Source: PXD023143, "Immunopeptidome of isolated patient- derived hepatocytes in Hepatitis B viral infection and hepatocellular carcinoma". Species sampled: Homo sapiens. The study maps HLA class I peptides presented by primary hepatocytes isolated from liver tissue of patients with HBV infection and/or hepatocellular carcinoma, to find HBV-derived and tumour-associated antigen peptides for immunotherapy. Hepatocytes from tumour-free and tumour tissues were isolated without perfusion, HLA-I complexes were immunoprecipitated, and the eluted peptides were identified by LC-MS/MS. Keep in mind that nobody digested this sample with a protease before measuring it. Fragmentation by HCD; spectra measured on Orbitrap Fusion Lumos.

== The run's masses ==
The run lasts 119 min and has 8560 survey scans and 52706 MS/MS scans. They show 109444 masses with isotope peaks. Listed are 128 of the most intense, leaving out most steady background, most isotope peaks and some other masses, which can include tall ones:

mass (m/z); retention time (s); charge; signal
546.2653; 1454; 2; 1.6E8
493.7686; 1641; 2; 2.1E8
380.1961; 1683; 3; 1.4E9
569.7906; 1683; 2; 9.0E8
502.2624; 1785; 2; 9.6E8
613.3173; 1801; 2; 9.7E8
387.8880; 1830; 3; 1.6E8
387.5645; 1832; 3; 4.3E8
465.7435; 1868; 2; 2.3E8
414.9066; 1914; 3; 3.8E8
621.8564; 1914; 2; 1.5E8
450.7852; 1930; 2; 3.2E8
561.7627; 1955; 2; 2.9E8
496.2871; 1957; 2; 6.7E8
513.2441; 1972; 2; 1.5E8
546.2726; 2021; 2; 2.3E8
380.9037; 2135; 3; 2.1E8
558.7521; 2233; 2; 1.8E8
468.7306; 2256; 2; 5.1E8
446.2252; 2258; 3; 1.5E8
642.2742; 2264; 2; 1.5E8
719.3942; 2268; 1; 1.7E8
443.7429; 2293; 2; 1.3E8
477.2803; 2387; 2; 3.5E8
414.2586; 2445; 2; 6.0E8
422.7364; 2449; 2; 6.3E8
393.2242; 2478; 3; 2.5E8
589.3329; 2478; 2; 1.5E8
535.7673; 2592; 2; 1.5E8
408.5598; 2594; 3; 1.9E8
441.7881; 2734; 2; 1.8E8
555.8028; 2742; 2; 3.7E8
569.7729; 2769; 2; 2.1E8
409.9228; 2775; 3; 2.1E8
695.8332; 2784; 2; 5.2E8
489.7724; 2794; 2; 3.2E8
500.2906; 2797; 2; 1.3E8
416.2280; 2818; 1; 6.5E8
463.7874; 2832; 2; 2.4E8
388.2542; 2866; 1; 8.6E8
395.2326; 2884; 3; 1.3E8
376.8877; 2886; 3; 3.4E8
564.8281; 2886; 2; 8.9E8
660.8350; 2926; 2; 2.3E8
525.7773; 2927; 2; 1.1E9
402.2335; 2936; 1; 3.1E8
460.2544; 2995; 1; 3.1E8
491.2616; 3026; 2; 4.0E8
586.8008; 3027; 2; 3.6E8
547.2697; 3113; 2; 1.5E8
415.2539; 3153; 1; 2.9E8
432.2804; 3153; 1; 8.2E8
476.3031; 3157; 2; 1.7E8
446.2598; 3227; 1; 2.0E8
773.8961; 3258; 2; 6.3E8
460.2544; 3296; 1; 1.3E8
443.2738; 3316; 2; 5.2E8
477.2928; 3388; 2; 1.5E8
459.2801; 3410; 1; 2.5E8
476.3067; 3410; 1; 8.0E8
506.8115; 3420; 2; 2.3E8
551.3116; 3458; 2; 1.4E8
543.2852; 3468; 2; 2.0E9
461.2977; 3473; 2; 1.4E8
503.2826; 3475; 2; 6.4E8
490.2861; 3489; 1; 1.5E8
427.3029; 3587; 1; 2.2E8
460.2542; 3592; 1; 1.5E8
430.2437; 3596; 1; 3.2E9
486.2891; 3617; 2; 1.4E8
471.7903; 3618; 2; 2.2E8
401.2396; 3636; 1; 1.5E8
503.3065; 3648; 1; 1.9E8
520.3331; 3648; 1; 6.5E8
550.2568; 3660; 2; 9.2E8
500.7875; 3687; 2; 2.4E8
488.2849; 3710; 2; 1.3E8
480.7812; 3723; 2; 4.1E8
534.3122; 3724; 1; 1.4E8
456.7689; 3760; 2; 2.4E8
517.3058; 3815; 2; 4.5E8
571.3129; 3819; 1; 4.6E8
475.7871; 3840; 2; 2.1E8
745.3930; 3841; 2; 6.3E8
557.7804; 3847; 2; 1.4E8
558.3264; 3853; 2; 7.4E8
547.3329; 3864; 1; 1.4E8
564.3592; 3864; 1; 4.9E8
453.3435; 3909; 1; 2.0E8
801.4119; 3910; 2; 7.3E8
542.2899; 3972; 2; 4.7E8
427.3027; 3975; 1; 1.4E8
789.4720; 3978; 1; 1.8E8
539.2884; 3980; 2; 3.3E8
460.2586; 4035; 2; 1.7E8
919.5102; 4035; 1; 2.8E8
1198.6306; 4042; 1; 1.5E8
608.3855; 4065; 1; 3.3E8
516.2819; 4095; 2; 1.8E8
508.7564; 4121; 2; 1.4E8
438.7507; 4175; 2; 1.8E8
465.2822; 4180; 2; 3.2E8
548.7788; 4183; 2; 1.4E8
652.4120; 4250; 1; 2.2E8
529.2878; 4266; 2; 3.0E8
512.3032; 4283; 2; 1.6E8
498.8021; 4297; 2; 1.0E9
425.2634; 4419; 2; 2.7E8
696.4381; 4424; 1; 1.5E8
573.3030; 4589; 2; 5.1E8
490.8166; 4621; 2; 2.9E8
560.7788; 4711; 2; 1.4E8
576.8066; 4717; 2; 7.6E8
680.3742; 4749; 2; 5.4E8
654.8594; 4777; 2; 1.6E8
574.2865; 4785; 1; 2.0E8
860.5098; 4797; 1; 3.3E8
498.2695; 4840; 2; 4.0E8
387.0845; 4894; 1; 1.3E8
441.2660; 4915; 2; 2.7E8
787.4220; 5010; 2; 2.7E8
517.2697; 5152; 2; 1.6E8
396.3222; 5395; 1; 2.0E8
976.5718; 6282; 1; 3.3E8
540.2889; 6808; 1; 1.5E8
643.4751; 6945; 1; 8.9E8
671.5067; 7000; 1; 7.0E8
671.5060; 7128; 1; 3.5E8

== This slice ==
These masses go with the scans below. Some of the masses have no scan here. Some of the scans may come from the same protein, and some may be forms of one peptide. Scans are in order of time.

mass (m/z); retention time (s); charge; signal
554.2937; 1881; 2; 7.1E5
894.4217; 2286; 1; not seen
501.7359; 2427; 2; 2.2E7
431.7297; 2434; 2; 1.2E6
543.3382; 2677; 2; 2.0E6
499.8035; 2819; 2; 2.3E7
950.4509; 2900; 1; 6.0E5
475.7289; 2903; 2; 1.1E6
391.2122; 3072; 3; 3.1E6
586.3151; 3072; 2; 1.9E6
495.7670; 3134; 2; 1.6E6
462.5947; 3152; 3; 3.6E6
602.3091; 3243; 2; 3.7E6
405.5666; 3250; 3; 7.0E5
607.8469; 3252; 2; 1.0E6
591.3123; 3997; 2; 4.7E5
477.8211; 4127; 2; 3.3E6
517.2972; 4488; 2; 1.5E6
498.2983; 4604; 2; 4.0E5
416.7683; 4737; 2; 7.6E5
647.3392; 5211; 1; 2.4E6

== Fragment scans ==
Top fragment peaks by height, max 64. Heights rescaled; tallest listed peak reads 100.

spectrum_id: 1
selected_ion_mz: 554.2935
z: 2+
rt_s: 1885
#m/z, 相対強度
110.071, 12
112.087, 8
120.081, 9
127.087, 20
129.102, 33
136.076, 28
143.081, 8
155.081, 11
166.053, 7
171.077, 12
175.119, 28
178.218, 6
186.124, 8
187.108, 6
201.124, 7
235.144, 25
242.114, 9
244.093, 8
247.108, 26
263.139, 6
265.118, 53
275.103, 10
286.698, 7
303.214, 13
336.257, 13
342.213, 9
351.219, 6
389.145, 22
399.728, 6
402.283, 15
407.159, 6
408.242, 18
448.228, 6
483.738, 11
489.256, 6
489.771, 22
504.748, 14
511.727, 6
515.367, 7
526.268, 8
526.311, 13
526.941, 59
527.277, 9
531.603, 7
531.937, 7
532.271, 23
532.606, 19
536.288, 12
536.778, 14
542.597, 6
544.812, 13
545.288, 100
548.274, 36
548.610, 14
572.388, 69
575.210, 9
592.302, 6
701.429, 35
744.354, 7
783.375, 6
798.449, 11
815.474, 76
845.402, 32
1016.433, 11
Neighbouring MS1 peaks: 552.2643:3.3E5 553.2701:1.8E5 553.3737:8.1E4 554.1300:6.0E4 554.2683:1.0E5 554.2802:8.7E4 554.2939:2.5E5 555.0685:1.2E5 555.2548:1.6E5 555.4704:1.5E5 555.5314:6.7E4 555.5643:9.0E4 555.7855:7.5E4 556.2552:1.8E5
Best candidate: EYNEGLVKR
ID confidence: 0.99
Close rivals: none
Protein: Helicase SRCAP (SRCAP, Q6ZRS2)
Fragment matches: 112.087 (imm. R-NH3) | 136.076 (imm. Y) | 175.119 (y1) | 244.093 (int NE) | 265.118 (a2) | 275.103 (b2-H2O) | 286.698 (y5++) | 303.214 (y2) | 342.213 (y6-H2O++) | 351.219 (y6++) | 389.145 (b3-H2O) | 399.728 (y7-NH3++) | 402.283 (y3) | 407.159 (b3) | 408.242 (y7++) | 489.771 (y8++) | 515.367 (y4) | 545.288 (prec-H2O++) | 572.388 (y5) | 575.210 (b5-H2O) | 701.429 (y6) | 798.449 (y7-NH3) | 815.474 (y7)

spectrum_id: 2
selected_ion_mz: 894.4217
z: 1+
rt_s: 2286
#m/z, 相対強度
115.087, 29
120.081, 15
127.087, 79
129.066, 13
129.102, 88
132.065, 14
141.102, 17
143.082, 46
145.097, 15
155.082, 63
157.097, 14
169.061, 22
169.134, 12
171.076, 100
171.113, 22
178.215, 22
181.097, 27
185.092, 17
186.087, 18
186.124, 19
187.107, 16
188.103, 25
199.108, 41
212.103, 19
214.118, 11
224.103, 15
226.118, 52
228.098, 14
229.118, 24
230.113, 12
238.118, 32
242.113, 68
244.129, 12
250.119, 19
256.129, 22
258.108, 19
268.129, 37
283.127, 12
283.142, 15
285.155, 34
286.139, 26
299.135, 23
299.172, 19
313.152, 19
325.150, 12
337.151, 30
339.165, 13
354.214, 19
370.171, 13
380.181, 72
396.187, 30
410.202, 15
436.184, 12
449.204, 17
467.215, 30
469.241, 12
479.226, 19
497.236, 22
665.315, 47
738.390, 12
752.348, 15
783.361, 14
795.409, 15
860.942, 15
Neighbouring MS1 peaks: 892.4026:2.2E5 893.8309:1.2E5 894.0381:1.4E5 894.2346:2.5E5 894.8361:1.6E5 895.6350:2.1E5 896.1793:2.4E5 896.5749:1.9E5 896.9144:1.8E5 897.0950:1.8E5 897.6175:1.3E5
Best candidate: AASPTSPTY
ID confidence: 0.99
Close rivals: none
Protein: Nuclear factor 1 A-type (NFIA, Q12857)
Fragment matches: 115.087 (a2) | 143.082 (b2) | 230.113 (b3) | 283.127 (y2) | 380.181 (y3) | 410.202 (b5-H2O) | 449.204 (y4-H2O) | 467.215 (y4) | 497.236 (b6-H2O) | 665.315 (y6) | 752.348 (y7)

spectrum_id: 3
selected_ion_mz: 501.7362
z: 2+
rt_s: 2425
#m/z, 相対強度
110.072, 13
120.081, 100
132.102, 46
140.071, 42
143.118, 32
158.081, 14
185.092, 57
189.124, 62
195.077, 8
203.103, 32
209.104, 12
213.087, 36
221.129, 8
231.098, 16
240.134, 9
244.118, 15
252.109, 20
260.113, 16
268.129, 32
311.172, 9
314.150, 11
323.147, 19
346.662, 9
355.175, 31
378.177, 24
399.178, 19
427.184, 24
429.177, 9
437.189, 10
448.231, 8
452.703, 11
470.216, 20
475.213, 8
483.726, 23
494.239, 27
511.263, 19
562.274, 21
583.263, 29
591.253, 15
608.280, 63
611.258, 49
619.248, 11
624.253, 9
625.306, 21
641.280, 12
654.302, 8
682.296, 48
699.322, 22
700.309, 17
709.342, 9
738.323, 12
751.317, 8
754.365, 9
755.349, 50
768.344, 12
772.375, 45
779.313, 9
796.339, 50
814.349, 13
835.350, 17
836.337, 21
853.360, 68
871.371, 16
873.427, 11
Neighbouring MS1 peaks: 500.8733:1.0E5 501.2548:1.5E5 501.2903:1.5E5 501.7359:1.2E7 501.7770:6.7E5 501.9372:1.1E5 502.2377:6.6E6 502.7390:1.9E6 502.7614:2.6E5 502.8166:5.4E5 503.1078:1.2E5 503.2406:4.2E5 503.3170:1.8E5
Best candidate: ETFNHANGL
ID confidence: 0.99
Close rivals: none
Protein: Serine/threonine-protein phosphatase 2A catalytic subunit alpha isoform (PPP2CA, P67775) (or a close relative)
Fragment matches: 110.072 (imm. H) | 120.081 (imm. F) | 132.102 (y1) | 189.124 (y2) | 203.103 (a2) | 209.104 (int HA) | 213.087 (b2-H2O) | 231.098 (b2) | 252.109 (int NH) | 323.147 (int NHA) | 378.177 (y7-NH3++) | 399.178 (int FNH) | 427.184 (b8-H2O++) | 437.189 (int NHAN) | 470.216 (int FNHA) | 494.239 (y5-NH3) | 511.263 (y5) | 608.280 (y6-NH3) | 611.258 (b5-H2O) | 625.306 (y6) | 682.296 (b6-H2O) | 700.309 (b6) | 755.349 (y7-NH3) | 772.375 (y7) | 796.339 (b7-H2O) | 814.349 (b7) | 853.360 (b8-H2O) | 871.371 (b8) | 873.427 (y8)

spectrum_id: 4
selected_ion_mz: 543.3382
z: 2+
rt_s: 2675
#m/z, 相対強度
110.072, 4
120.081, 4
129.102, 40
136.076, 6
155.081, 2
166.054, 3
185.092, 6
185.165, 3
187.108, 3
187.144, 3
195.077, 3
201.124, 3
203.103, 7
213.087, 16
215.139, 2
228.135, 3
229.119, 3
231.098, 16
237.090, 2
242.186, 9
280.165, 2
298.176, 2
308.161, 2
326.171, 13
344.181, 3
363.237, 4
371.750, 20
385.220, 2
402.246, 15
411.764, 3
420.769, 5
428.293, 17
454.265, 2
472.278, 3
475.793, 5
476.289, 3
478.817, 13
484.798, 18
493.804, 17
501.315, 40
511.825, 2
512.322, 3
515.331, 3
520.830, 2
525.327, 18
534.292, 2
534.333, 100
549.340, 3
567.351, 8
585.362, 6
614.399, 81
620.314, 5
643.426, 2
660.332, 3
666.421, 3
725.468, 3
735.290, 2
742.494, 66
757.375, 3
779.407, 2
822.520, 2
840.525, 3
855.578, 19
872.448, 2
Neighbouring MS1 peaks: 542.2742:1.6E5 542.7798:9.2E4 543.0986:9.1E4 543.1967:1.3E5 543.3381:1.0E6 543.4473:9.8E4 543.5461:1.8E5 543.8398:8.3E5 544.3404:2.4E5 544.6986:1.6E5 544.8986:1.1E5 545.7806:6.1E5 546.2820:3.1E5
Best candidate: ETIKLVRQV
ID confidence: 0.99
Close rivals: none
Protein: Mediator of RNA polymerase II transcription subunit 1 (MED1, Q15648)
Fragment matches: 187.144 (int TI-CO) | 203.103 (a2) | 213.087 (b2-H2O) | 215.139 (int TI) | 228.135 (y2-H2O) | 229.119 (y2-NH3) | 231.098 (b2) | 242.186 (int IK) | 326.171 (b3-H2O) | 344.181 (b3) | 363.237 (y6-NH3++) | 371.750 (y6++) | 385.220 (y3-NH3) | 402.246 (y3) | 411.764 (b7-H2O++) | 420.769 (b7++) | 428.293 (y7++) | 454.265 (b4-H2O) | 472.278 (b4) | 475.793 (b8-H2O++) | 476.289 (b8-NH3++) | 478.817 (y8++) | 484.798 (b8++) | 501.315 (y4) | 534.333 (prec-H2O++) | 567.351 (b5-H2O) | 585.362 (b5) | 614.399 (y5) | 666.421 (b6-H2O) | 725.468 (y6-NH3) | 742.494 (y6) | 822.520 (b7-H2O) | 840.525 (b7) | 855.578 (y7)

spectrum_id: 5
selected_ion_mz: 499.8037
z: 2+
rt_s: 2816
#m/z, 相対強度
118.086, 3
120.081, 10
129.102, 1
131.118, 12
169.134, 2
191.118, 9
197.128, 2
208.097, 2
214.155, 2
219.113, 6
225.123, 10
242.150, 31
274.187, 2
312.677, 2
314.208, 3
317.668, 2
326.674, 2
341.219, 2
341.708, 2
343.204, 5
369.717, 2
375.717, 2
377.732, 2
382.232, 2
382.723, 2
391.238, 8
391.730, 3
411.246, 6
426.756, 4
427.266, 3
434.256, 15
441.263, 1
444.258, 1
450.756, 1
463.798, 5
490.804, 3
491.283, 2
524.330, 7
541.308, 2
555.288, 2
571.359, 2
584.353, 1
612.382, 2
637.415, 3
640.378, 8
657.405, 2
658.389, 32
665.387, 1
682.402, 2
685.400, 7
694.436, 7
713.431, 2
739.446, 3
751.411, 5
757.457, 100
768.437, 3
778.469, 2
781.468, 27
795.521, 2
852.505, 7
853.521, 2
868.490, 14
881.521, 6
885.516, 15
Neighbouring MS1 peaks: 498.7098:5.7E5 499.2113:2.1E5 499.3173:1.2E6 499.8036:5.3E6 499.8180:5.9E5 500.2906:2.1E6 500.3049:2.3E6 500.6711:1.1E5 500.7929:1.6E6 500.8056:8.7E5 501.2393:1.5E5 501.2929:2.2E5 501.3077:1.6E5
Best candidate: IQVSRTPVV
ID confidence: 0.99
Close rivals: none
Protein: Nuclear factor 1 C-type (NFIC, P08651)
Fragment matches: 118.086 (y1) | 169.134 (int PV-CO) | 197.128 (int PV) | 214.155 (a2) | 225.123 (b2-NH3) | 242.150 (b2) | 314.208 (y3) | 341.219 (b3) | 343.204 (b6++) | 382.723 (b7-H2O++) | 391.730 (b7++) | 434.256 (y8-H2O++) | 441.263 (b8++) | 444.258 (int VSRT) | 490.804 (prec-H2O++) | 571.359 (y5) | 584.353 (b5) | 640.378 (y6-H2O) | 657.405 (a6) | 658.389 (y6) | 685.400 (b6) | 739.446 (y7-H2O) | 757.457 (y7) | 853.521 (a8) | 868.490 (y8-NH3) | 881.521 (b8) | 885.516 (y8)
Likely interfering peptide: FASGLIHRV [z=2] - 219.113 (b2) | 274.187 (y2) | 411.246 (y3) | 524.330 (y4) | 637.415 (y5) | 694.436 (y6) | 781.468 (y7) | 852.505 (y8)

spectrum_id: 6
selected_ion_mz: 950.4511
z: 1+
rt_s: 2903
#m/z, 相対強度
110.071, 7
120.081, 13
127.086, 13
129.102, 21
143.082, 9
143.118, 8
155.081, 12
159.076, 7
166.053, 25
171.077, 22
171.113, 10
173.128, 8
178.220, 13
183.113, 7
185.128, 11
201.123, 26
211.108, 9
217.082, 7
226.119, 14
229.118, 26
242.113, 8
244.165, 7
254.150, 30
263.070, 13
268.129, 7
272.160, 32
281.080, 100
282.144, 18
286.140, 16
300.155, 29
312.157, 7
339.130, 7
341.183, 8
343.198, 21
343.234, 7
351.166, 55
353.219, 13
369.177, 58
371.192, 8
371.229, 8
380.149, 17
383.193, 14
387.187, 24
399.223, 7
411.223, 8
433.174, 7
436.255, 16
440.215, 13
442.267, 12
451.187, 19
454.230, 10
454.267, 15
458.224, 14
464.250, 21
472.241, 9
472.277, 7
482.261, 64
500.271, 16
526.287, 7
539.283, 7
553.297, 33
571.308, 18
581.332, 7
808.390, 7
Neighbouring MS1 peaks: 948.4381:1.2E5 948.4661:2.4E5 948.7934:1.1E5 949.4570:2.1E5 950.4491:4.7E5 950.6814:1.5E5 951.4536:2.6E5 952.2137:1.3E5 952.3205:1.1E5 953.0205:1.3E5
Best candidate: EVASIAVDM[+15.9949]
ID confidence: 0.99
Close rivals: none
Protein: Importin-8 (IPO8, O15397)
Fragment matches: 143.118 (int VA-CO) | 159.076 (int AS) | 166.053 (y1) | 171.113 (int VA) | 185.128 (int IA) | 201.123 (a2) | 217.082 (y2-CH4SO) | 229.118 (b2) | 263.070 (y2-H2O) | 272.160 (a3) | 281.080 (y2) | 286.140 (int AVD) | 300.155 (b3) | 343.198 (int ASIA) | 369.177 (b4-H2O) | 371.229 (int VASI) | 380.149 (y3) | 387.187 (b4) | 399.223 (int IAVD) | 433.174 (y4-H2O) | 451.187 (y4) | 472.277 (a5) | 482.261 (b5-H2O) | 500.271 (b5) | 553.297 (b6-H2O) | 571.308 (b6)

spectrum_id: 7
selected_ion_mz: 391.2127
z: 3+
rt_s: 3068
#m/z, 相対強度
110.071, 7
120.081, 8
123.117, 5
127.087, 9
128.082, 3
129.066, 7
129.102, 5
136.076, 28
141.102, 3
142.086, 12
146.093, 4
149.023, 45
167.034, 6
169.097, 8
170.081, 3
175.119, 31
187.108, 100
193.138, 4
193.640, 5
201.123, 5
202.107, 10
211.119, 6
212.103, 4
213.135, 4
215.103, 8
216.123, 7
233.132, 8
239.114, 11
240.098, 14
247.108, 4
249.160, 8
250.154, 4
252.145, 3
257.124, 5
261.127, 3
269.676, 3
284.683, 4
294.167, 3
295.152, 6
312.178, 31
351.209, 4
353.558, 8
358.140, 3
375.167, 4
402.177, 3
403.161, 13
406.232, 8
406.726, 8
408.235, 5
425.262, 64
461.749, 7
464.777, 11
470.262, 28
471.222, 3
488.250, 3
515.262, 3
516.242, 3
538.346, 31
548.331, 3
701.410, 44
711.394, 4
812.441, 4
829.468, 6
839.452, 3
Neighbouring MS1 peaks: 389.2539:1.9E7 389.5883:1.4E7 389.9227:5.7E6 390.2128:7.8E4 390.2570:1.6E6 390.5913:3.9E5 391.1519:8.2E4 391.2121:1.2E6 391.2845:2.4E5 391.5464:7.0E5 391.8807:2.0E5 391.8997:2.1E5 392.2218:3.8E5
Best candidate: DVQQYILHR
ID confidence: 0.99
Close rivals: none
Protein: Ankyrin repeat domain-containing protein 50 (ANKRD50, Q9ULJ7)
Fragment matches: 110.071 (imm. H) | 136.076 (imm. Y) | 175.119 (y1) | 187.108 (a2) | 213.135 (y3++) | 215.103 (b2) | 257.124 (int QQ) | 269.676 (y4++) | 294.167 (y2-H2O) | 295.152 (y2-NH3) | 312.178 (y2) | 351.209 (y5++) | 406.726 (y6-NH3++) | 408.235 (y3-NH3) | 425.262 (y3) | 471.222 (b4) | 538.346 (y4) | 701.410 (y5) | 812.441 (y6-NH3) | 829.468 (y6)

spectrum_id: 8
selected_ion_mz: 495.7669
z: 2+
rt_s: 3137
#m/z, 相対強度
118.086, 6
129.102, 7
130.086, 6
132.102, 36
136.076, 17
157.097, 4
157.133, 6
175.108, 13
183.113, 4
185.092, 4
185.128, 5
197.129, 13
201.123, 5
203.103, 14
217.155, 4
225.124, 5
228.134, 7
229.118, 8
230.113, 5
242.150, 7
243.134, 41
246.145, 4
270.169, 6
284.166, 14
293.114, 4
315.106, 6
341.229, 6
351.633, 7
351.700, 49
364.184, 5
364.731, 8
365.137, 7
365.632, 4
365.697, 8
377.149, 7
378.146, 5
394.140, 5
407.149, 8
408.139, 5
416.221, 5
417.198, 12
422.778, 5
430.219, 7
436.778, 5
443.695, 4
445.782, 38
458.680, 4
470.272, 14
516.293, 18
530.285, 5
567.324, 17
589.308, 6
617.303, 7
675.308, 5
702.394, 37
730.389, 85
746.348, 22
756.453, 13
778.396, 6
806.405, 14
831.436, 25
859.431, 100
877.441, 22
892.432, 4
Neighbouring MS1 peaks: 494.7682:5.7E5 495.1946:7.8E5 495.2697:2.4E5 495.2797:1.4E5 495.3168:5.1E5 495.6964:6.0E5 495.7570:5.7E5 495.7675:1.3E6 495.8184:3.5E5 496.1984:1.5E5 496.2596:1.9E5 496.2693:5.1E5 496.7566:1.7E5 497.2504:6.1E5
Best candidate: IAREPYEL
ID confidence: 0.99
Close rivals: none
Protein: RNA-binding protein with multiple splicing (RBPMS, Q93062)
Fragment matches: 132.102 (y1) | 136.076 (imm. Y) | 157.133 (a2) | 185.128 (b2) | 243.134 (y2-H2O) | 284.166 (b5++) | 293.114 (int YE) | 341.229 (b3) | 365.697 (b6++) | 430.219 (b7++) | 470.272 (b4) | 567.324 (b5) | 702.394 (a6) | 730.389 (b6) | 806.405 (y6) | 831.436 (a7) | 859.431 (b7) | 877.441 (y7)

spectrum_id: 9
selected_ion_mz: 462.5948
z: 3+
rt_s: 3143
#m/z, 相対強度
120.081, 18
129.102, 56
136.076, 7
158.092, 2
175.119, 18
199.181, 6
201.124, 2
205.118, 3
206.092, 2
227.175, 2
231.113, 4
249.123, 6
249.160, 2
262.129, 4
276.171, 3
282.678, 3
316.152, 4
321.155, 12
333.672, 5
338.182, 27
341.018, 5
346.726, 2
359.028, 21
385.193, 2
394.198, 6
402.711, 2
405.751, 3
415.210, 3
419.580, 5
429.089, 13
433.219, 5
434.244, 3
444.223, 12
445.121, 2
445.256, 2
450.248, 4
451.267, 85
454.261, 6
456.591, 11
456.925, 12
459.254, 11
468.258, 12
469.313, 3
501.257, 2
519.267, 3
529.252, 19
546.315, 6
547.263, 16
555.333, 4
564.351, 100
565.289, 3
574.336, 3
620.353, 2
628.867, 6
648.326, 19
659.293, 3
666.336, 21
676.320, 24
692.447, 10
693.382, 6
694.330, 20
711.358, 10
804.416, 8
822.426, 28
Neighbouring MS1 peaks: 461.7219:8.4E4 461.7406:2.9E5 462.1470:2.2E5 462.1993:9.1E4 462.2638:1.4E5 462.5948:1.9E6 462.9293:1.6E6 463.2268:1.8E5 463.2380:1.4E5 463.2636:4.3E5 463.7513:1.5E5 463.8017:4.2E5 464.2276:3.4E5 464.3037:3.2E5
Best candidate: EFRNFKIIYR
ID confidence: 0.99
Close rivals: none
Protein: AP-2 complex subunit sigma (AP2S1, P53680)
Fragment matches: 120.081 (imm. F) | 136.076 (imm. Y) | 158.092 (y1-NH3) | 175.119 (y1) | 199.181 (int II-CO) | 227.175 (int II) | 249.123 (a2) | 276.171 (int FK) | 282.678 (y4++) | 321.155 (y2-NH3) | 338.182 (y2) | 346.726 (y5++) | 402.711 (b6-H2O++) | 415.210 (b3-H2O) | 419.580 (y9+++) | 433.219 (b3) | 434.244 (y3-NH3) | 451.267 (y3) | 456.591 (prec-H2O+++) | 456.925 (prec-H2O+++ isotope) | 459.254 (b7-H2O++) | 468.258 (b7++) | 519.267 (a4) | 529.252 (b4-H2O) | 546.315 (int RNFK) | 547.263 (b4) | 555.333 (y8++) | 564.351 (y4) | 565.289 (int FRNF) | 620.353 (y9-NH3++) | 628.867 (y9++) | 666.336 (a5) | 676.320 (b5-H2O) | 692.447 (y5) | 694.330 (b5) | 804.416 (b6-H2O) | 822.426 (b6)

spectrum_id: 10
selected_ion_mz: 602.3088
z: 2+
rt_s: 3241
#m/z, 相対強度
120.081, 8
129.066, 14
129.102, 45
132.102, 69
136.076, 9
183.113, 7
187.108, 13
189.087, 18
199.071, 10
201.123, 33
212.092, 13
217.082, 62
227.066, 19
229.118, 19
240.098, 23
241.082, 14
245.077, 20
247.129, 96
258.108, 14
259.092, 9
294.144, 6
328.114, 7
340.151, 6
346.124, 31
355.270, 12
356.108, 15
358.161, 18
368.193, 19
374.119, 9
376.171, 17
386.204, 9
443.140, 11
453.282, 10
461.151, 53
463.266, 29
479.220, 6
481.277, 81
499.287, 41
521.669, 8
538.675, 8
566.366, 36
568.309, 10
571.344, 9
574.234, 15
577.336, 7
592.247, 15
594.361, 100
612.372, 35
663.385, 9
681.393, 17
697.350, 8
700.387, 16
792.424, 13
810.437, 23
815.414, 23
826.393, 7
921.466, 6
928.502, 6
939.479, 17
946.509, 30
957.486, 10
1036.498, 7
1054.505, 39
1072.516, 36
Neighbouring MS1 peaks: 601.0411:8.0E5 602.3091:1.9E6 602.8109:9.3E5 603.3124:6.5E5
Best candidate: EQKLISEEDL
ID confidence: 0.99
Close rivals: none
Protein: Myc proto-oncogene protein (MYC, P01106)
Fragment matches: 132.102 (y1) | 183.113 (int IS-H2O) | 189.087 (int SE-CO) | 199.071 (int SE-H2O) | 201.123 (int IS) | 217.082 (int SE) | 227.066 (int ED-H2O) | 229.118 (y2-H2O) | 240.098 (b2-H2O) | 241.082 (b2-NH3) | 245.077 (int ED) | 247.129 (y2) | 258.108 (b2) | 259.092 (int EE) | 328.114 (int SEE-H2O) | 346.124 (int SEE) | 355.270 (int KLI) | 356.108 (int EED-H2O) | 358.161 (y3-H2O) | 368.193 (b3-H2O) | 374.119 (int EED) | 376.171 (y3) | 386.204 (b3) | 461.151 (int SEED) | 481.277 (b4-H2O) | 499.287 (b4) | 574.234 (y5-H2O) | 592.247 (y5) | 594.361 (b5-H2O) | 612.372 (b5) | 681.393 (b6-H2O) | 810.437 (b7-H2O) | 928.502 (y8-H2O) | 939.479 (b8-H2O) | 946.509 (y8) | 957.486 (b8) | 1054.505 (b9-H2O) | 1072.516 (b9)

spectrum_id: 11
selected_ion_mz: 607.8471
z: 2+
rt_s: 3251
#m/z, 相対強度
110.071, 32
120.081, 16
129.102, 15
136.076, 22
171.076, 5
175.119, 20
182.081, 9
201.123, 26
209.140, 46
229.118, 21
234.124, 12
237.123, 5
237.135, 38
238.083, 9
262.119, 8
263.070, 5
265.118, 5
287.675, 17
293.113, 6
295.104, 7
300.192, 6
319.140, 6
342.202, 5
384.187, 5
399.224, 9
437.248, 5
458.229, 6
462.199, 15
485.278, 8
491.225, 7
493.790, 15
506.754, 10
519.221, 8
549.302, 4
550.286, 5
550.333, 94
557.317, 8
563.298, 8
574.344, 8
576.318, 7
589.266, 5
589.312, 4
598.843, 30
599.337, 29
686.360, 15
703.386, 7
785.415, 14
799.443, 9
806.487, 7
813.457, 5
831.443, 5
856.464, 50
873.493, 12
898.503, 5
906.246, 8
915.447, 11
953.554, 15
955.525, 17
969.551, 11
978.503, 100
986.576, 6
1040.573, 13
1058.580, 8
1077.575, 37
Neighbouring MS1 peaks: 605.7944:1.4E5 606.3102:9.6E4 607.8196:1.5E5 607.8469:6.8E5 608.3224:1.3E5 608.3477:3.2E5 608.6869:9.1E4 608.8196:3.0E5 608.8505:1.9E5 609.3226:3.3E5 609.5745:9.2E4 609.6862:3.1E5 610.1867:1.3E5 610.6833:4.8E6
Best candidate: DLIGLEGRVSR
ID confidence: 0.99
Close rivals: none
Protein: Helicase SRCAP (SRCAP, Q6ZRS2)
Fragment matches: 175.119 (y1) | 201.123 (a2) | 229.118 (b2) | 287.675 (y5++) | 342.202 (b3) | 399.224 (b4) | 437.248 (y8++) | 485.278 (y9-NH3++) | 493.790 (y9++) | 550.333 (y10++) | 557.317 (y5-NH3) | 574.344 (y5) | 598.843 (prec-H2O++) | 599.337 (prec-NH3++) | 686.360 (y6-NH3) | 703.386 (y6) | 799.443 (y7-NH3) | 856.464 (y8-NH3) | 873.493 (y8) | 969.551 (y9-NH3) | 986.576 (y9) | 1040.573 (b10)
Likely interfering peptide: HVFDRPYPLA [z=2] - 237.135 (b2) | 300.192 (y3) | 915.447 (b7) | 978.503 (y8) | 1077.575 (y9)

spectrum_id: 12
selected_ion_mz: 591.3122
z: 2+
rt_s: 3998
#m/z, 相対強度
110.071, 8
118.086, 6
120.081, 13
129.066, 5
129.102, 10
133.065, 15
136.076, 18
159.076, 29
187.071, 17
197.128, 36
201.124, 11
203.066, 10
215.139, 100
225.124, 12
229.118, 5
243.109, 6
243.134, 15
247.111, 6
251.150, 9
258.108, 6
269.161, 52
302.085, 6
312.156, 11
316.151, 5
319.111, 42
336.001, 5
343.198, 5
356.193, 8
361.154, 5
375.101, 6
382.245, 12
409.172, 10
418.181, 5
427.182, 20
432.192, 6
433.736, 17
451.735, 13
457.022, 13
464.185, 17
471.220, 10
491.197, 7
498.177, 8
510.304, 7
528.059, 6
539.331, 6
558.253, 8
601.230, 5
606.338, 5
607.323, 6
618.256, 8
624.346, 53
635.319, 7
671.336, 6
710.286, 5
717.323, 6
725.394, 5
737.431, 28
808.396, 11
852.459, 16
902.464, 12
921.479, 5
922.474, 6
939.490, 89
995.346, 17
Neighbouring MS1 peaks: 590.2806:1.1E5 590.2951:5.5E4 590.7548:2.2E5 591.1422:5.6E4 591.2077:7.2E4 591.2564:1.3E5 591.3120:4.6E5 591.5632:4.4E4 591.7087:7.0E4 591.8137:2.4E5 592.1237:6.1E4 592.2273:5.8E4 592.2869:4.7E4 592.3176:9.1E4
Best candidate: EISDINQIHL
ID confidence: 0.99
Close rivals: none
Protein: Protein INSYN2B (INSYN2B, A6NMK8)
Fragment matches: 110.071 (imm. H) | 201.124 (int IS) | 203.066 (int SD) | 215.139 (a2) | 225.124 (b2-H2O) | 229.118 (int DI) | 243.109 (int NQ) | 243.134 (b2) | 251.150 (y2-H2O) | 269.161 (y2) | 312.156 (b3-H2O) | 316.151 (int ISD) | 356.193 (int INQ) | 382.245 (y3) | 427.182 (b4-H2O) | 471.220 (int DINQ) | 510.304 (y4) | 607.323 (y5-NH3) | 624.346 (y5) | 737.431 (y6) | 852.459 (y7) | 921.479 (y8-H2O) | 939.490 (y8)

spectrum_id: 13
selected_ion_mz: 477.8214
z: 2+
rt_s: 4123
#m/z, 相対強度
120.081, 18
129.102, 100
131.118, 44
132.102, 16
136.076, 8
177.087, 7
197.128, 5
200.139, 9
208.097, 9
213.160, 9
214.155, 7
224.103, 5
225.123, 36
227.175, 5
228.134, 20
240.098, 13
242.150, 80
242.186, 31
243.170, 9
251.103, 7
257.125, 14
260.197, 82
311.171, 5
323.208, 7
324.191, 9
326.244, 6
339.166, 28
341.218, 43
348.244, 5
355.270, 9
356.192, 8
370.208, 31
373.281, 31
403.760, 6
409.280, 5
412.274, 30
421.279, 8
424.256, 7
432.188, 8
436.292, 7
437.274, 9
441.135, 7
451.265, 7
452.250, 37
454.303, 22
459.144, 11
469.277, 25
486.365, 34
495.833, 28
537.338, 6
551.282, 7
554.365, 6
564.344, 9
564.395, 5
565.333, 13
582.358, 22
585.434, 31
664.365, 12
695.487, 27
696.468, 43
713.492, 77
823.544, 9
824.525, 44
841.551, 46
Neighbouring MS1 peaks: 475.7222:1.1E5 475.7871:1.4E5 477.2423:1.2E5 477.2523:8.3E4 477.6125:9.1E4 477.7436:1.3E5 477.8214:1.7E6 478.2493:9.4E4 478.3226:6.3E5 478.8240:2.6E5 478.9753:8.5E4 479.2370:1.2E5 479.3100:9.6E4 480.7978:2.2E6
Best candidate: IQQVLLKI
ID confidence: 0.99
Close rivals: none
Protein: Importin-8 (IPO8, O15397)
Fragment matches: 132.102 (y1) | 200.139 (int QV-CO) | 213.160 (int VL) | 214.155 (a2) | 225.123 (b2-NH3) | 227.175 (int LL) | 228.134 (int QV) | 242.150 (b2) | 242.186 (y2-H2O) | 243.170 (y2-NH3) | 257.125 (int QQ) | 260.197 (y2) | 326.244 (int VLL) | 341.218 (int QVL) | 355.270 (y3-H2O) | 356.192 (int QQV) | 370.208 (b3) | 373.281 (y3) | 403.760 (b7-NH3++) | 412.274 (b7++) | 421.279 (y7++) | 451.265 (b4-H2O) | 452.250 (b4-NH3) | 454.303 (int QVLL) | 469.277 (b4) | 486.365 (y4) | 554.365 (a5) | 564.344 (b5-H2O) | 565.333 (b5-NH3) | 582.358 (b5) | 585.434 (y5) | 696.468 (y6-NH3) | 713.492 (y6) | 823.544 (b7) | 824.525 (y7-NH3) | 841.551 (y7)

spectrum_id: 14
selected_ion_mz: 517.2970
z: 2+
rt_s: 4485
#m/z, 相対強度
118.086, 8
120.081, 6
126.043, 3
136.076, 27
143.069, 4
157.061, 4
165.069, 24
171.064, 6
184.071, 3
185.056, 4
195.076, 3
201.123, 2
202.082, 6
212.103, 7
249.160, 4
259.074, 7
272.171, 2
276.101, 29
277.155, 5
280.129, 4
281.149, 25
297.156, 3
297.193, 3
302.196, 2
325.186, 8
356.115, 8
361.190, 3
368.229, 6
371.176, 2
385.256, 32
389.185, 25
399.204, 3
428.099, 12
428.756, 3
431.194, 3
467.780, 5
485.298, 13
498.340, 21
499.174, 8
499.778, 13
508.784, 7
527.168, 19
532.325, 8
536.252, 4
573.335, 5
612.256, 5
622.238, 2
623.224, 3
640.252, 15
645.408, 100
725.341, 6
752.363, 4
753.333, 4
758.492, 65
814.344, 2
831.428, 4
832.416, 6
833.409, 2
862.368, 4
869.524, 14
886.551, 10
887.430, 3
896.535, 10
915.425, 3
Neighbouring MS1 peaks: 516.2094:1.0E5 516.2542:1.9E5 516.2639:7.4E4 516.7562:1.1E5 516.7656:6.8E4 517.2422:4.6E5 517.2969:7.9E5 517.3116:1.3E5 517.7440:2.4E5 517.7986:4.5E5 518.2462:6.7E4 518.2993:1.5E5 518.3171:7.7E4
Best candidate: M[+15.9949]QIFLPRI
ID confidence: 0.99
Close rivals: none
Protein: Importin-8 (IPO8, O15397)
Fragment matches: 120.081 (imm. F) | 212.103 (b2-CH4SO) | 259.074 (b2-NH3) | 276.101 (b2) | 325.186 (b3-CH4SO) | 361.190 (a3) | 368.229 (y3-NH3) | 371.176 (b3-H2O) | 385.256 (y3) | 389.185 (b3) | 485.298 (prec-CH4SO++) | 498.340 (y4) | 508.784 (prec-NH3++) | 536.252 (b4) | 645.408 (y5) | 758.492 (y6) | 869.524 (y7-NH3) | 886.551 (y7)

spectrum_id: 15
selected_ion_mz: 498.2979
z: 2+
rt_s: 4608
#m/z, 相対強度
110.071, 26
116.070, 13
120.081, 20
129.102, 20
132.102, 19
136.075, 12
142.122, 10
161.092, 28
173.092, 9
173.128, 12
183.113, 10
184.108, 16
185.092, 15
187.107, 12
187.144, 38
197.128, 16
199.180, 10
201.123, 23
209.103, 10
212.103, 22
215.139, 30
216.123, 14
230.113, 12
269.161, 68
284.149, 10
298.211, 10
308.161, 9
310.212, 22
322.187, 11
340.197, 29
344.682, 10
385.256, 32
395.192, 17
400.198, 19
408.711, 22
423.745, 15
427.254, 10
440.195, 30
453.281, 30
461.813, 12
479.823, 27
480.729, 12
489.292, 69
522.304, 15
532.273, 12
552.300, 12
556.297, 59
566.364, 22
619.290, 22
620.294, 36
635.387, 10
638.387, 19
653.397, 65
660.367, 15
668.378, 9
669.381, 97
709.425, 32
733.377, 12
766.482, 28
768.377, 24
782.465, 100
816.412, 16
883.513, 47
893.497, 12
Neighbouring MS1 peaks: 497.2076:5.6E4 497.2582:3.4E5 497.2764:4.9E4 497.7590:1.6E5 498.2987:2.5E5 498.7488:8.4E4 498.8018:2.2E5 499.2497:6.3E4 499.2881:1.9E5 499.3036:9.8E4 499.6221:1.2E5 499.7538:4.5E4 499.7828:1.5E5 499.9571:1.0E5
Best candidate: QTISLLAHL
ID confidence: 0.99
Close rivals: none
Protein: Helicase SRCAP (SRCAP, Q6ZRS2)
Fragment matches: 110.071 (imm. H) | 132.102 (y1) | 212.103 (b2-H2O) | 230.113 (b2) | 269.161 (y2) | 298.211 (int LLA) | 322.187 (y3-H2O) | 340.197 (y3) | 423.745 (b8-H2O++) | 453.281 (y4) | 489.292 (prec-H2O++) | 566.364 (y5) | 635.387 (y6-H2O) | 638.387 (b6-H2O) | 653.397 (y6) | 709.425 (b7-H2O) | 766.482 (y7)

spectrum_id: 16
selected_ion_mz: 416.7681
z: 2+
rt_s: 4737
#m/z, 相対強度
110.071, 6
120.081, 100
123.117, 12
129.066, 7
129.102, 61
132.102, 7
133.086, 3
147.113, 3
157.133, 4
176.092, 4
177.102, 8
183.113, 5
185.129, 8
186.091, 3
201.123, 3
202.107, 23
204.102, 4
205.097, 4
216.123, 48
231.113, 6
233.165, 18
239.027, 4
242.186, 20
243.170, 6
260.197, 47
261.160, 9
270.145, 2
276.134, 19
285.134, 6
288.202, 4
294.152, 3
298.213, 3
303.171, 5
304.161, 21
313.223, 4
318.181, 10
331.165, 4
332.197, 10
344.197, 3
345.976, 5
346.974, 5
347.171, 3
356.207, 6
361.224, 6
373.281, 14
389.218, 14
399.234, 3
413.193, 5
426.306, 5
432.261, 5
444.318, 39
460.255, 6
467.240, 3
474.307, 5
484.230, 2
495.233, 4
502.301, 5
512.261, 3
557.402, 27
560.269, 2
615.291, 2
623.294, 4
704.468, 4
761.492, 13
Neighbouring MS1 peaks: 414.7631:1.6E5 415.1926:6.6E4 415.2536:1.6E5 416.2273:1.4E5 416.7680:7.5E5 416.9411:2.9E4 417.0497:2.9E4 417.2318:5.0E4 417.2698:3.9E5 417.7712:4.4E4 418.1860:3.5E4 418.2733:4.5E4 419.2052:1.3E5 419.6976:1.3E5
Best candidate: AGFLALKI
ID confidence: 0.99
Close rivals: none
Protein: Transmembrane protein 273 (TMEM273, Q5T292)
Fragment matches: 120.081 (imm. F) | 129.066 (b2) | 132.102 (y1) | 157.133 (int LA-CO) | 177.102 (int GF-CO) | 185.129 (int LA) | 205.097 (int GF) | 233.165 (int FL-CO) | 242.186 (y2-H2O) | 243.170 (y2-NH3) | 260.197 (y2) | 261.160 (int FL) | 276.134 (b3) | 298.213 (int LAL) | 313.223 (int ALK) | 318.181 (int GFL) | 332.197 (int FLA) | 361.224 (a4) | 373.281 (y3) | 389.218 (b4) | 426.306 (y4-H2O) | 432.261 (a5) | 444.318 (y4) | 460.255 (b5) | 557.402 (y5) | 704.468 (y6) | 761.492 (y7)

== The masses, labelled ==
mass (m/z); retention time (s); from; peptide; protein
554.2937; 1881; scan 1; EYNEGLVKR; SRCAP
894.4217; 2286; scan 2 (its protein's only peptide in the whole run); AASPTSPTY; NFIA (rests on one peptide)
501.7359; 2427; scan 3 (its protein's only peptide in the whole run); ETFNHANGL; PPP2CA (or a close relative) (rests on one peptide)
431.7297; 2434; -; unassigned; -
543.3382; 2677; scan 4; ETIKLVRQV; MED1
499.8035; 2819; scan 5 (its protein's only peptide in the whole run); IQVSRTPVV; NFIC (rests on one peptide)
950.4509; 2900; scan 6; EVASIAVDM[+15.9949]; IPO8
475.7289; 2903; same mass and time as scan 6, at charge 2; EVASIAVDM[+15.9949]; IPO8
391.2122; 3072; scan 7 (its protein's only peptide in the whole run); DVQQYILHR; ANKRD50 (rests on one peptide)
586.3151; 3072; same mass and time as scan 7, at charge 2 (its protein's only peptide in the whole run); DVQQYILHR; ANKRD50 (rests on one peptide)
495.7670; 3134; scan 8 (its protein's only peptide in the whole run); IAREPYEL; RBPMS (rests on one peptide)
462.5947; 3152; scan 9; EFRNFKIIYR; AP2S1
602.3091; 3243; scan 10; EQKLISEEDL; MYC
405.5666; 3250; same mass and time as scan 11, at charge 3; DLIGLEGRVSR; SRCAP
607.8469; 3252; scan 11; DLIGLEGRVSR; SRCAP
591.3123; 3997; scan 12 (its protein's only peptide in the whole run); EISDINQIHL; INSYN2B (rests on one peptide)
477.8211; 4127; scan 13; IQQVLLKI; IPO8
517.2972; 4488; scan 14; M[+15.9949]QIFLPRI; IPO8
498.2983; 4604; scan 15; QTISLLAHL; SRCAP
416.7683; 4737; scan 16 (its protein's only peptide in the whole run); AGFLALKI; TMEM273 (rests on one peptide)
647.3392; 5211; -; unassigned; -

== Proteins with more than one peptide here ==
- Scans 1, 11 and 15: 3 peptides of Helicase SRCAP (SRCAP, Q6ZRS2). These scans cover residues 652-660, 820-828 and 947-957 of its 3230 residues.
- Scans 6, 13 and 14: 3 peptides of Importin-8 (IPO8, O15397). These scans cover residues 175-182, 301-308 and 573-581 of its 1037 residues.